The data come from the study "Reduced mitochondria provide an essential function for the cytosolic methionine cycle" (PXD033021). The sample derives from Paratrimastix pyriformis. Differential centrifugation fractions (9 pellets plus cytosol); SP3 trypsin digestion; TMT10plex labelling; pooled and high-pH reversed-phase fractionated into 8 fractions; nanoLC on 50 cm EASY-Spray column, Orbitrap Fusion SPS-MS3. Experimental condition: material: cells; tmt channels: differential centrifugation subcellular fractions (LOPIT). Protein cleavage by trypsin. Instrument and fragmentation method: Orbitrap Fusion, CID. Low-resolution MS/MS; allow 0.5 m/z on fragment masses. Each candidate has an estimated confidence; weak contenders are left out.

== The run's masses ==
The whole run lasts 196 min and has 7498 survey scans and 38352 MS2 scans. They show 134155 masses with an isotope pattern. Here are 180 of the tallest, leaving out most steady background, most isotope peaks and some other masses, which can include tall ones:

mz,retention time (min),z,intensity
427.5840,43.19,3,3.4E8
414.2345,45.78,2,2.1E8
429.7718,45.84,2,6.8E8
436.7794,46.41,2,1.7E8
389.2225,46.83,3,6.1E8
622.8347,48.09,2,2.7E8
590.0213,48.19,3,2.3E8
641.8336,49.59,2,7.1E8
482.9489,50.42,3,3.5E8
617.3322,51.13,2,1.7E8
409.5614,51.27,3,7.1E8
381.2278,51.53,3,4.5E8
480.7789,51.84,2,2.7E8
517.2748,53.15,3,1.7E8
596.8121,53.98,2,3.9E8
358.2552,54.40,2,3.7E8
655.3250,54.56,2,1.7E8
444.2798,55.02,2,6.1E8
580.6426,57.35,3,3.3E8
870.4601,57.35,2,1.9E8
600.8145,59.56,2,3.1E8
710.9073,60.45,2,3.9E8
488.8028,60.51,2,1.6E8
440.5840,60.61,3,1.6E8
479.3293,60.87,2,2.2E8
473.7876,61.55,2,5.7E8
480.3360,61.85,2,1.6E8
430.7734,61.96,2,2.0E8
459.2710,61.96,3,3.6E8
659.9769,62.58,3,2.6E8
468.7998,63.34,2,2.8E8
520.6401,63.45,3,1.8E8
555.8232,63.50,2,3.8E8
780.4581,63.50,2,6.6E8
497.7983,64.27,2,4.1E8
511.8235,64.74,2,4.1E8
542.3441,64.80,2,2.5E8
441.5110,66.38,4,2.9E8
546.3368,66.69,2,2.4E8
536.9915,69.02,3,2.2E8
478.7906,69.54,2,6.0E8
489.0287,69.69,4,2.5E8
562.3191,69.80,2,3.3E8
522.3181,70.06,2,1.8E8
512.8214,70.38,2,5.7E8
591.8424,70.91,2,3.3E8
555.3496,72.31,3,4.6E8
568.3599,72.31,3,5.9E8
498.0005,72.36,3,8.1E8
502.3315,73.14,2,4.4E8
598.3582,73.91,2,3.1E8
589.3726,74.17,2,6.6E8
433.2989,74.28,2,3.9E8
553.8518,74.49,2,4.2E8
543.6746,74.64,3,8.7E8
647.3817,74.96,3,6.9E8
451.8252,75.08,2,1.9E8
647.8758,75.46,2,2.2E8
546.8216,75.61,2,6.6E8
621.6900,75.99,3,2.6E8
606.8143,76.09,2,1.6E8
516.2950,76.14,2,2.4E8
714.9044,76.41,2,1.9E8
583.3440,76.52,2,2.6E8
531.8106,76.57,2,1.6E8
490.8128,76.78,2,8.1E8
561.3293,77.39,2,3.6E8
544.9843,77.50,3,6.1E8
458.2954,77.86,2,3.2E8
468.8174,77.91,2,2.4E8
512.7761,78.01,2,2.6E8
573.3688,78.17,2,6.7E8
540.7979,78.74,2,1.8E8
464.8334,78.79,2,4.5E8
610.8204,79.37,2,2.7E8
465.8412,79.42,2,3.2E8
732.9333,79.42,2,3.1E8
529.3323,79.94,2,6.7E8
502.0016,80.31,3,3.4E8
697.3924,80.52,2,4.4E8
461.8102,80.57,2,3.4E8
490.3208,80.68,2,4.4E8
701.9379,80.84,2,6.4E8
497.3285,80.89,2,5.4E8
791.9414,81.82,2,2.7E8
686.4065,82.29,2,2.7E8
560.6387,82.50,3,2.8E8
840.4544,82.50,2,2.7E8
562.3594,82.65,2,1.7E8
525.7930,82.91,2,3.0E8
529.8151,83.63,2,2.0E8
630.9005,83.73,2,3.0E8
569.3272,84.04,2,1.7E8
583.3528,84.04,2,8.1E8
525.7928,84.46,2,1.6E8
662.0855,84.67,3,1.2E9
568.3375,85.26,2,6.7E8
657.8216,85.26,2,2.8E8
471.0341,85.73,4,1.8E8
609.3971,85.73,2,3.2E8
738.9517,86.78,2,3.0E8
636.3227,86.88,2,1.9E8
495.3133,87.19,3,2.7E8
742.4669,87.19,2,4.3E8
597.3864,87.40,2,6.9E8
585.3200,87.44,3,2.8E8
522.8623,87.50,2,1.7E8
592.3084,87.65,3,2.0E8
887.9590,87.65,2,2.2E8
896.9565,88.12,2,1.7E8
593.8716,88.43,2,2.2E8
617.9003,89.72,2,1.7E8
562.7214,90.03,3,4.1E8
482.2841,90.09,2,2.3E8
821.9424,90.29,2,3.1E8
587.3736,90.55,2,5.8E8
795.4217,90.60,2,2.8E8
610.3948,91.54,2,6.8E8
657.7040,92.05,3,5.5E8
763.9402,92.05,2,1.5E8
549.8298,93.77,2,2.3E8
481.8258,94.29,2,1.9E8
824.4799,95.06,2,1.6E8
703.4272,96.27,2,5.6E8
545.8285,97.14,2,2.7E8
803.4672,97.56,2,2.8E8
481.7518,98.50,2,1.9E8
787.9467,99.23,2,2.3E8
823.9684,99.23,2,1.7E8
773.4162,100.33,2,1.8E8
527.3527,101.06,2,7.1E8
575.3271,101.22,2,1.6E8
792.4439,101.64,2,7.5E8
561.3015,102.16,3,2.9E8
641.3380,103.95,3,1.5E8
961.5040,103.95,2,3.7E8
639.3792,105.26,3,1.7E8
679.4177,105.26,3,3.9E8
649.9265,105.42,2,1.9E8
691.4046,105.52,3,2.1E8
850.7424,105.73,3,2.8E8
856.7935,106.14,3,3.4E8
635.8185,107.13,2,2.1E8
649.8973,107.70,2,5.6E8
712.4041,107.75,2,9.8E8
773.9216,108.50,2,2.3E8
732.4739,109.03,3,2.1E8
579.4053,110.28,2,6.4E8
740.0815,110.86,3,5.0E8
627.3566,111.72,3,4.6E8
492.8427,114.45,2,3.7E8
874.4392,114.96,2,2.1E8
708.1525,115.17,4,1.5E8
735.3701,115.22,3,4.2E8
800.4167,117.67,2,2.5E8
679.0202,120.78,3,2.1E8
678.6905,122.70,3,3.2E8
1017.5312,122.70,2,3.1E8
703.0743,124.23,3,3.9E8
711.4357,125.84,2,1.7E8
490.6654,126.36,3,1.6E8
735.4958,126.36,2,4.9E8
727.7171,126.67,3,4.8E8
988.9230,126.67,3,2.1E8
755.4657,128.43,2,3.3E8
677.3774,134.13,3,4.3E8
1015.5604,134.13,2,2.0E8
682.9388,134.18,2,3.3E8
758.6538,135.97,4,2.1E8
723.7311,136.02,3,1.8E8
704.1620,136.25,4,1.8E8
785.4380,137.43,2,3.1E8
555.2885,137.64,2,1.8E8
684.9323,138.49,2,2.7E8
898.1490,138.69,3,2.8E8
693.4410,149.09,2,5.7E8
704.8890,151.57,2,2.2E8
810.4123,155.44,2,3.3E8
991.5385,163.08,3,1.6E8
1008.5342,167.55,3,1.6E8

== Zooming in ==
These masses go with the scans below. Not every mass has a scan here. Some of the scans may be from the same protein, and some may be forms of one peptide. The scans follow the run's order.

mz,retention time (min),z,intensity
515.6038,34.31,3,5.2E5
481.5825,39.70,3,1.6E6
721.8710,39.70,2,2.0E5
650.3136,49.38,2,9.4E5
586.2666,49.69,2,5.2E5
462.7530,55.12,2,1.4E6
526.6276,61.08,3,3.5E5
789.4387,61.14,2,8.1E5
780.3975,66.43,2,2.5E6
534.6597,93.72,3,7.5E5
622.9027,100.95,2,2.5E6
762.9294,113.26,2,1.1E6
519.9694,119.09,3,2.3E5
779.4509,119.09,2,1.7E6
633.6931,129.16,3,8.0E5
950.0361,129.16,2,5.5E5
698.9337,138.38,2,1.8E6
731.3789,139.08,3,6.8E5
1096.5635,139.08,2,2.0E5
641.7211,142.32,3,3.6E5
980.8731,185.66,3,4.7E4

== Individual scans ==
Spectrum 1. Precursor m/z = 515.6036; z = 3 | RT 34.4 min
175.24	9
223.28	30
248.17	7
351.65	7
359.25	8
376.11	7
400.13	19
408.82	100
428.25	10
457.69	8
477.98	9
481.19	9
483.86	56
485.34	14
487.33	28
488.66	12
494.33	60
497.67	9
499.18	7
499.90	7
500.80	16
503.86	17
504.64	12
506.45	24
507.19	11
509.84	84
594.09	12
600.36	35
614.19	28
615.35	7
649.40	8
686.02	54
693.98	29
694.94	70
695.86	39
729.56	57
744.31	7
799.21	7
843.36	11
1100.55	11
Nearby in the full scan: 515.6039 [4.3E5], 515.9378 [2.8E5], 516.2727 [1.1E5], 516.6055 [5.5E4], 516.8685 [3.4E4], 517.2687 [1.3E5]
Leading candidate: [TMT6plex]-EQIENAGENRR
Reliability: confident
Close rivals: nothing close
Peaks accounted for: y1 (175.24), y3²⁺ (223.28), y6²⁺ (351.65), y7²⁺ (408.82), y10²⁺ (594.09), b1 (359.25), b2 (487.33), b3 (600.36), b4 (729.56), b5 (843.36), b6²⁺ (457.69), b8 (1100.55), b10²⁺ (686.02), y3-NH3 (428.25), parent-H2O³⁺ (509.84)

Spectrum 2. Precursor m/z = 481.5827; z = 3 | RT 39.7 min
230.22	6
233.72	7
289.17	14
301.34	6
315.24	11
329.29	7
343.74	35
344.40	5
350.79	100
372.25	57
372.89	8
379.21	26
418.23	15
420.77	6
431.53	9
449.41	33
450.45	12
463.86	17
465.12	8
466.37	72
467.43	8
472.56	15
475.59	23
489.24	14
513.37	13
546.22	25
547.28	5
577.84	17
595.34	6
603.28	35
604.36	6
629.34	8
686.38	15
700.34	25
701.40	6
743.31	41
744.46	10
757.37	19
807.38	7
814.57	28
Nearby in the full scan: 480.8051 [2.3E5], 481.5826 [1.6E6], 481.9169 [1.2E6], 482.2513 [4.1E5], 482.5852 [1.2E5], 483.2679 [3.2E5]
Leading candidate: [TMT6plex]-VHYGGPGGAEGGR
Reliability: confident
Close rivals: nothing close
Peaks accounted for: y3 (289.17), y4 (418.23), y5 (489.24), y6 (546.22), y7 (603.28), y8 (700.34), y8²⁺ (350.79), y9 (757.37), y9²⁺ (379.21), b1 (329.29), b2 (466.37), b2²⁺ (233.72), b3 (629.34), b3²⁺ (315.24), b4 (686.38), b4²⁺ (343.74), b5 (743.31), b6²⁺ (420.77), b7²⁺ (449.41), b9²⁺ (513.37), b10²⁺ (577.84), a1 (301.34), b5²⁺ or y12³⁺ (372.25), parent-H2O³⁺ (475.59), b2 isotope (467.43), y6 isotope (547.28), y7 isotope (604.36), y8 isotope (701.40), b5 isotope (744.46)

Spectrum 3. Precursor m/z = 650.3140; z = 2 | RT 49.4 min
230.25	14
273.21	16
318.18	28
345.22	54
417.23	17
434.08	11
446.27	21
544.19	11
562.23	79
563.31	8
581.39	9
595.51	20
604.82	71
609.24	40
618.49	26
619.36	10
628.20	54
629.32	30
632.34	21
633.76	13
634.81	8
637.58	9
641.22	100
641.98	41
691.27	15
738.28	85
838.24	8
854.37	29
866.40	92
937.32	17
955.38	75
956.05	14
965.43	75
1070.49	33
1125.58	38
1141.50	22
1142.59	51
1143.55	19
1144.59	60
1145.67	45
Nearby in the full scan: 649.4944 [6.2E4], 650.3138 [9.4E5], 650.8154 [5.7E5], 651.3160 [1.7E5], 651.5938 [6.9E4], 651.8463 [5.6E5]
Leading candidate: [TMT6plex]-DTYEQVC[Carbamidomethyl]R
Reliability: confident
Close rivals: nothing close
Peaks accounted for: y3 (434.08), y4 (562.23), y5 (691.27), y6 (854.37), y7 (955.38), b1 (345.22), b2 (446.27), b3 (609.24), b4 (738.28), b5 (866.40), b6 (965.43), b7 (1125.58), y2-NH3 (318.18), y3-NH3 (417.23), y4-H2O (544.19), a3 (581.39), parent-H2O²⁺ (641.22), y4 isotope (563.31)

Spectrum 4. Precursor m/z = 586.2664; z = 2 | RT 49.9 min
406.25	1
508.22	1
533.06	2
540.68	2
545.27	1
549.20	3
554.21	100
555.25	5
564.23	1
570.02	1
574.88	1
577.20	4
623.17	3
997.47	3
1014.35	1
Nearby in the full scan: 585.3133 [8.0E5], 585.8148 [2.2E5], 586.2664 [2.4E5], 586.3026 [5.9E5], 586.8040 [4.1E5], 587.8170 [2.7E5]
Leading candidate: [TMT6plex]-YDDVC[Carbamidomethyl]DR
Reliability: probable
Close rivals: nothing close
Peaks accounted for: y4 (549.20), b3 (623.17), b6 (997.47), parent-H2O²⁺ (577.20)

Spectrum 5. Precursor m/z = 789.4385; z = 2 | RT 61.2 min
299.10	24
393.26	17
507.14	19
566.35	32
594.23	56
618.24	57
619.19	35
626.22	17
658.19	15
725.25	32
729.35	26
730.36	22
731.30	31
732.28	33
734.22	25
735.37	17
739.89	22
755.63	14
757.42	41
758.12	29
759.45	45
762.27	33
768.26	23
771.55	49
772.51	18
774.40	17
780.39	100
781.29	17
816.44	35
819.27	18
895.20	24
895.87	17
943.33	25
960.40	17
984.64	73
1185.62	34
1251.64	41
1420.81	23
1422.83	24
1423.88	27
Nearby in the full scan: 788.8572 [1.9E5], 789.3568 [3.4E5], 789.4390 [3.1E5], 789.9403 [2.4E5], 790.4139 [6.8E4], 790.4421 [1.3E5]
Leading candidate: [TMT6plex]-YGGSPAGPAGTGK[TMT6plex]
Reliability: probable
Close rivals: nothing close
Peaks accounted for: y6 (759.45), y7 (816.44), y9 (984.64), y12 (1185.62), b1 (393.26), b3 (507.14), b4 (594.23), b6 (762.27), b7 (819.27), parent-H2O²⁺ (780.39)

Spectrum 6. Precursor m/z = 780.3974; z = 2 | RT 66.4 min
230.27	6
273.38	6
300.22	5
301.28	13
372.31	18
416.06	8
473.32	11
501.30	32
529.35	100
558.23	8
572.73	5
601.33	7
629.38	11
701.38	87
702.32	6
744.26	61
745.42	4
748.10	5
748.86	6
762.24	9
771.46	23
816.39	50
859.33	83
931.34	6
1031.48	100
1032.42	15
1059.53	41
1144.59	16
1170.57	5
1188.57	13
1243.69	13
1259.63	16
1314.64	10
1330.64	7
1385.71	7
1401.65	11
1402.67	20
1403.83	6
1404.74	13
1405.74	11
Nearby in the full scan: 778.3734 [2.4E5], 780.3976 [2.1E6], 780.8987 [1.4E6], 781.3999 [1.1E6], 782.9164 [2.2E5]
Leading candidate: [TMT6plex]-AAEGADDGDLVAAR
Reliability: confident
Close rivals: nothing close
Peaks accounted for: y5 (529.35), y7 (701.38), y8 (816.39), y9 (931.34), y11 (1059.53), y12 (1188.57), y13 (1259.63), b1 (301.28), b2 (372.31), b3 (501.30), b4 (558.23), b5 (629.38), b6 (744.26), b7 (859.33), b9 (1031.48), b10 (1144.59), b11 (1243.69), b12 (1314.64), b13 (1385.71), y3-NH3 (300.22), y12-H2O (1170.57), a1 (273.38), a3 (473.32), a5 (601.33), parent-H2O²⁺ (771.46), y7 isotope (702.32), b6 isotope (745.42), b9 isotope (1032.42)

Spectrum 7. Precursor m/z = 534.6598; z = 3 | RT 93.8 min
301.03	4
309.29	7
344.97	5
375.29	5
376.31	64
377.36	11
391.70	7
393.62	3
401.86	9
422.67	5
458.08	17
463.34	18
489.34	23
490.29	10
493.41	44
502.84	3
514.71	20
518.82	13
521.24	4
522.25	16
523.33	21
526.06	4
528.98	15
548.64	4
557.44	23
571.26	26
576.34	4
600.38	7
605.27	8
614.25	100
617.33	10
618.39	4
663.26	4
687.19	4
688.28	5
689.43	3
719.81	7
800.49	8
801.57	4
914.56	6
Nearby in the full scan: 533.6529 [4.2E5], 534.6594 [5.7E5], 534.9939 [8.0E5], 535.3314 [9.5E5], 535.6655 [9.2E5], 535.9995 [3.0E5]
Leading candidate: [TMT6plex]-ELQSLNAQLK[TMT6plex]
Reliability: confident
Close rivals: nothing close
Peaks accounted for: y1 (376.31), y2 (489.34), y3 (617.33), y3²⁺ (309.29), y5²⁺ (401.86), b5 (800.49), b6 (914.56), b7²⁺ (493.41), b8²⁺ (557.44), b9²⁺ (614.25), b6²⁺ or y6²⁺ (458.08), parent-H2O³⁺ (528.98), y1 isotope (377.36), y2 isotope (490.29), y3 isotope (618.39), b5 isotope (801.57)

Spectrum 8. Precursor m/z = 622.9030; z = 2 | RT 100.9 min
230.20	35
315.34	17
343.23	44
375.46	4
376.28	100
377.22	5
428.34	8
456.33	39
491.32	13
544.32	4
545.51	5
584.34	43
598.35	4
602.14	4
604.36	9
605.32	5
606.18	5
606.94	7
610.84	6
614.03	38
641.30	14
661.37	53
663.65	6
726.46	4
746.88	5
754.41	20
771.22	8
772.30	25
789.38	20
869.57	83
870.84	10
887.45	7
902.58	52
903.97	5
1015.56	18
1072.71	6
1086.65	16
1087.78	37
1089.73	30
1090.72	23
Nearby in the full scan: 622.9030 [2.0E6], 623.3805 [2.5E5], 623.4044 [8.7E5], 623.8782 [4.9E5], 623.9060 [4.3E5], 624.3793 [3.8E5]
Leading candidate: [TMT6plex]-LLQGLDK[TMT6plex]
Reliability: confident
Close rivals: nothing close
Peaks accounted for: y1 (376.28), y2 (491.32), y3 (604.36), y4 (661.37), y5 (789.38), y6 (902.58), b1 (343.23), b2 (456.33), b3 (584.34), b4 (641.30), b5 (754.41), b6 (869.57), a1 (315.34), a2 (428.34), a5 (726.46), parent-H2O²⁺ (614.03), y1 isotope (377.22), y3 isotope (605.32)

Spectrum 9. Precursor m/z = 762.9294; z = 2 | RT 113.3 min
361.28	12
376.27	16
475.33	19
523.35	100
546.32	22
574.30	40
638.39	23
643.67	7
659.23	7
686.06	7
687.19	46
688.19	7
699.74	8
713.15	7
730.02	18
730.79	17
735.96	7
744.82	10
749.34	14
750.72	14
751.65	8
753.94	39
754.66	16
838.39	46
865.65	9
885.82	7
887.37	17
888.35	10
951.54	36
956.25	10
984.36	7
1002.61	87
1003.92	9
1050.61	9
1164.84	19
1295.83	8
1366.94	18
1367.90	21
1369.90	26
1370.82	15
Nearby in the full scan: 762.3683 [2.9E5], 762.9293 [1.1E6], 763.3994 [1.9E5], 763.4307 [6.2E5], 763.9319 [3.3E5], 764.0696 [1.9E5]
Leading candidate: [TMT6plex]-MNVLAEDFK[TMT6plex]
Reliability: confident
Close rivals: nothing close
Peaks accounted for: y1 (376.27), y2 (523.35), y3 (638.39), y5 (838.39), y6 (951.54), y7 (1050.61), y8 (1164.84), b1 (361.28), b2 (475.33), b3 (574.30), b4 (687.19), b6 (887.37), b7 (1002.61), y4-H2O (749.34), b7-H2O (984.36), a3 (546.32), a4 (659.23), parent-H2O²⁺ (753.94), b4 isotope (688.19), b6 isotope (888.35)

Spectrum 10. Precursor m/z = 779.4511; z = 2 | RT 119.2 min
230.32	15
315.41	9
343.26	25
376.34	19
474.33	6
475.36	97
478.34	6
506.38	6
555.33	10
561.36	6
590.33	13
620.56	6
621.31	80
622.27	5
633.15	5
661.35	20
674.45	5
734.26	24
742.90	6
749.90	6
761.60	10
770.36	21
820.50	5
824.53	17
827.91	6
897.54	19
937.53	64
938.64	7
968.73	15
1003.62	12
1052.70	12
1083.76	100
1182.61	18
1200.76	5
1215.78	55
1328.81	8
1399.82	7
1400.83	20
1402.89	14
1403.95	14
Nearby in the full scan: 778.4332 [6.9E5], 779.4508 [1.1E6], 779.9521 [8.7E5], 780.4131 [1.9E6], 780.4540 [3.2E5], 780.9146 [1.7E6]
Leading candidate: [TMT6plex]-IYDLYADVK[TMT6plex]
Reliability: confident
Close rivals: nothing close
Peaks accounted for: y1 (376.34), y2 (475.36), y3 (590.33), y4 (661.35), y5 (824.53), y6 (937.53), y7 (1052.70), y8 (1215.78), b1 (343.26), b2 (506.38), b3 (621.31), b4 (734.26), b5 (897.54), b6 (968.73), b7 (1083.76), b8 (1182.61), a1 (315.41), a2 (478.34), parent-H2O²⁺ (770.36), b3 isotope (622.27), y6 isotope (938.64)

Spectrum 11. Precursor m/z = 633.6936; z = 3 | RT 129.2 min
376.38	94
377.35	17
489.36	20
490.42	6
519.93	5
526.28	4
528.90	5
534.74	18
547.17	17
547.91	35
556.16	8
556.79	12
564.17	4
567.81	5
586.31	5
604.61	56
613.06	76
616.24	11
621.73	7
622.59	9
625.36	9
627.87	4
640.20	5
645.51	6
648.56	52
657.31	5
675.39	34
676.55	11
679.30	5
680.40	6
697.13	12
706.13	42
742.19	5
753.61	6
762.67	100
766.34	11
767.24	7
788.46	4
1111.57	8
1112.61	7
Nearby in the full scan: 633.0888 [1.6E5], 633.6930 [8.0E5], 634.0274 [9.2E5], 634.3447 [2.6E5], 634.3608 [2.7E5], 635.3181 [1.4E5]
Leading candidate: [TMT6plex]-TSFNSPTFLADLK[TMT6plex]
Reliability: confident
Close rivals: nothing close
Peaks accounted for: y1 (376.38), y2 (489.36), y3 (604.61), y4 (675.39), y5 (788.46), b4 (679.30), b5 (766.34), b8 (1111.57), b8²⁺ (556.16), b9²⁺ (613.06), b10²⁺ (648.56), b11²⁺ (706.13), b12²⁺ (762.67), y3-H2O (586.31), b11-H2O²⁺ (697.13), b12-H2O²⁺ (753.61), b3-H2O or b8-H2O²⁺ (547.17), parent-H2O³⁺ (627.87), y1 isotope (377.35), y2 isotope (490.42), y4 isotope (676.55), b5 isotope (767.24)

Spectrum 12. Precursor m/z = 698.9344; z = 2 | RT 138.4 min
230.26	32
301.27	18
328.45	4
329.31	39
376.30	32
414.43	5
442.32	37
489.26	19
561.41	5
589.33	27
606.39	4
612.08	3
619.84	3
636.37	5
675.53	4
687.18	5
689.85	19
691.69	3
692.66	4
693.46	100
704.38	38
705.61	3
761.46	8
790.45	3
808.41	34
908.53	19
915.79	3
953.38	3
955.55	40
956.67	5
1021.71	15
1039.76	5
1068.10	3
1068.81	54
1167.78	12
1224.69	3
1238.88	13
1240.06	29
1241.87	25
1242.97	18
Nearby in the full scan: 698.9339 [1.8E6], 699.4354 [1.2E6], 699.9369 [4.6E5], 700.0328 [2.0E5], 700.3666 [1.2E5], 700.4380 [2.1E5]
Leading candidate: [TMT6plex]-VLFDGFLK[TMT6plex]
Reliability: confident
Close rivals: nothing close
Peaks accounted for: y1 (376.30), y2 (489.26), y3 (636.37), y4 (693.46), y5 (808.41), y6 (955.55), y7 (1068.81), b1 (329.31), b2 (442.32), b3 (589.33), b4 (704.38), b5 (761.46), b6 (908.53), b7 (1021.71), y4-H2O (675.53), y5-H2O (790.45), a1 (301.27), a2 (414.43), a3 (561.41), parent-H2O²⁺ (689.85), y6 isotope (956.67)

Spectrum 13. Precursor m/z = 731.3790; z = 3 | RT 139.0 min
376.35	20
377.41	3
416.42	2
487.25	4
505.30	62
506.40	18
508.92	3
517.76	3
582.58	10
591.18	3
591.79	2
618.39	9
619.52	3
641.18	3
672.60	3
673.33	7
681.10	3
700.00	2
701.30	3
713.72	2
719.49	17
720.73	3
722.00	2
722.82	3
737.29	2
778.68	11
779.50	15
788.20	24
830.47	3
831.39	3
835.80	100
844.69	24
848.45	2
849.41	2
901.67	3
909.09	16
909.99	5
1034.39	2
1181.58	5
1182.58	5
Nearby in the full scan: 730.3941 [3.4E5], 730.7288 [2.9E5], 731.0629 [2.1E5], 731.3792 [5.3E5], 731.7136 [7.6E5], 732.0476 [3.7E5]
Leading candidate: [TMT6plex]-C[Carbamidomethyl]EVSLDTFYETLEK[TMT6plex]
Reliability: confident
Close rivals: nothing close
Peaks accounted for: y1 (376.35), y2 (505.30), y3 (618.39), y4 (719.49), y5 (848.45), b7²⁺ (517.76), b8 (1181.58), b10²⁺ (737.29), b12²⁺ (844.69), b13²⁺ (909.09), y2-H2O (487.25), y5-H2O (830.47), y5-NH3 (831.39), b7-H2O²⁺ (508.92), b8-H2O²⁺ (582.58), b12-H2O²⁺ (835.80), y11²⁺ or b11²⁺ (788.20), y1 isotope (377.41), y2 isotope (506.40), y3 isotope (619.52)

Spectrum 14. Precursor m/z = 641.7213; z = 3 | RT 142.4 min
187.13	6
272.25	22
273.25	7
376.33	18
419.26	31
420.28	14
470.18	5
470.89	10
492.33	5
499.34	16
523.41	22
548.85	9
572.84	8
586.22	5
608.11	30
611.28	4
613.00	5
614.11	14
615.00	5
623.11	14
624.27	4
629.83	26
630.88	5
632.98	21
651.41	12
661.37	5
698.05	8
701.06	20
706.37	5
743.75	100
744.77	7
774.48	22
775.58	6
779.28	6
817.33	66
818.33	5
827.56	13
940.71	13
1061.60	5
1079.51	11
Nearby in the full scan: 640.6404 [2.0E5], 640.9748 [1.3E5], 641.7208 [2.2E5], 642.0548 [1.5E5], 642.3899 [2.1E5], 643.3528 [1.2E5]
Leading candidate: [TMT6plex]-IQTALAIGFQQFK[TMT6plex]
Reliability: confident
Close rivals: nothing close
Peaks accounted for: y1 (376.33), y2 (523.41), y3 (651.41), y6²⁺ (492.33), y7²⁺ (548.85), b6 (827.56), b7 (940.71), b7²⁺ (470.89), b8²⁺ (499.34), b9²⁺ (572.84), b11²⁺ (701.06), b12²⁺ (774.48)

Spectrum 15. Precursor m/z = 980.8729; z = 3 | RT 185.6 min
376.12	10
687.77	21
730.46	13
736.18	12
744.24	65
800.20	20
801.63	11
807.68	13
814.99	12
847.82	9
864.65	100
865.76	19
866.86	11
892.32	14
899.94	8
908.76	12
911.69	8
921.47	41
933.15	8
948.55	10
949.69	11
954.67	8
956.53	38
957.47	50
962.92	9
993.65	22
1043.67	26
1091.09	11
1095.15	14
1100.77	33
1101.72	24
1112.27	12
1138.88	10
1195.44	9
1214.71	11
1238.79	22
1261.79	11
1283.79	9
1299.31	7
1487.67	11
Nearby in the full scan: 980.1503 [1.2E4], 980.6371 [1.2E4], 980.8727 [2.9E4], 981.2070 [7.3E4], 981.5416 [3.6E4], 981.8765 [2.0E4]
Leading candidate: [TMT6plex]-FYFISEEDLLQILGSPEPSGIK[TMT6plex]
Reliability: probable
Close rivals: nothing close
Peaks accounted for: y1 (376.12), y5 (730.46), y7 (956.53), y8 (1043.67), y9 (1100.77), y16²⁺ (962.92), b10²⁺ (744.24), b12²⁺ (864.65), b13²⁺ (921.47), b14²⁺ (949.69), y9 isotope (1101.72)

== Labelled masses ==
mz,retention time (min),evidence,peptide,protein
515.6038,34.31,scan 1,[TMT6plex]-EQIENAGENRR,Dynein-1-alpha heavy chain (A0ABQ8UIC2)
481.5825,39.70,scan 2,[TMT6plex]-VHYGGPGGAEGGR,Dynein-1-alpha heavy chain (A0ABQ8UIC2)
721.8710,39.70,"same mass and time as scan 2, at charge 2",[TMT6plex]-VHYGGPGGAEGGR,Dynein-1-alpha heavy chain (A0ABQ8UIC2)
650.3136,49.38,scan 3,[TMT6plex]-DTYEQVC[Carbamidomethyl]R,Dynein-1-alpha heavy chain (A0ABQ8UIC2)
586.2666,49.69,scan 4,[TMT6plex]-YDDVC[Carbamidomethyl]DR,Dynein-1-alpha heavy chain (A0ABQ8UIC2)
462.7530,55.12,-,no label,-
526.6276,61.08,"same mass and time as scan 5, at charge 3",[TMT6plex]-YGGSPAGPAGTGK[TMT6plex],Dynein-1-alpha heavy chain (A0ABQ8UIC2)
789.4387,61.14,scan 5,[TMT6plex]-YGGSPAGPAGTGK[TMT6plex],Dynein-1-alpha heavy chain (A0ABQ8UIC2)
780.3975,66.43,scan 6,[TMT6plex]-AAEGADDGDLVAAR,Dynein-1-alpha heavy chain (A0ABQ8UIC2)
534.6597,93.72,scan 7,[TMT6plex]-ELQSLNAQLK[TMT6plex],Dynein-1-alpha heavy chain (A0ABQ8UIC2)
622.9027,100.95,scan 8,[TMT6plex]-LLQGLDK[TMT6plex],Dynein-1-alpha heavy chain (A0ABQ8UIC2)
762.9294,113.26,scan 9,[TMT6plex]-MNVLAEDFK[TMT6plex],Dynein-1-alpha heavy chain (A0ABQ8UIC2)
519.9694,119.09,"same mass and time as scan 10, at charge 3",[TMT6plex]-IYDLYADVK[TMT6plex],Dynein-1-alpha heavy chain (A0ABQ8UIC2)
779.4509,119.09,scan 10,[TMT6plex]-IYDLYADVK[TMT6plex],Dynein-1-alpha heavy chain (A0ABQ8UIC2)
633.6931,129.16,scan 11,[TMT6plex]-TSFNSPTFLADLK[TMT6plex],Dynein-1-alpha heavy chain (A0ABQ8UIC2)
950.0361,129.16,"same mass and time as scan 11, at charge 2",[TMT6plex]-TSFNSPTFLADLK[TMT6plex],Dynein-1-alpha heavy chain (A0ABQ8UIC2)
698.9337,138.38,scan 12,[TMT6plex]-VLFDGFLK[TMT6plex],Dynein-1-alpha heavy chain (A0ABQ8UIC2)
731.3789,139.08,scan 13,[TMT6plex]-C[Carbamidomethyl]EVSLDTFYETLEK[TMT6plex],Dynein-1-alpha heavy chain (A0ABQ8UIC2)
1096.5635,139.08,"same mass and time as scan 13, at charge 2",[TMT6plex]-C[Carbamidomethyl]EVSLDTFYETLEK[TMT6plex],Dynein-1-alpha heavy chain (A0ABQ8UIC2)
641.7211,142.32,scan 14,[TMT6plex]-IQTALAIGFQQFK[TMT6plex],Dynein-1-alpha heavy chain (A0ABQ8UIC2)
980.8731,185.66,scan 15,[TMT6plex]-FYFISEEDLLQILGSPEPSGIK[TMT6plex],Dynein-1-alpha heavy chain (A0ABQ8UIC2)

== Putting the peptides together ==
- Scans 1, 2, 3, 4, 5, 6, 7, 8, 9, 10, 11, 12, 13, 14 and 15: 15 peptides of Dynein-1-alpha heavy chain (PAPYR_6141, A0ABQ8UIC2). These scans cover residues 262-272, 537-544, 799-812, 820-832, 873-886, 1292-1300, 1367-1375, 1642-1648, 1667-1688, 1971-1983, 2049-2061, 2517-2524, 3445-3454, 3738-3750 and 4111-4117 of its 4770 residues.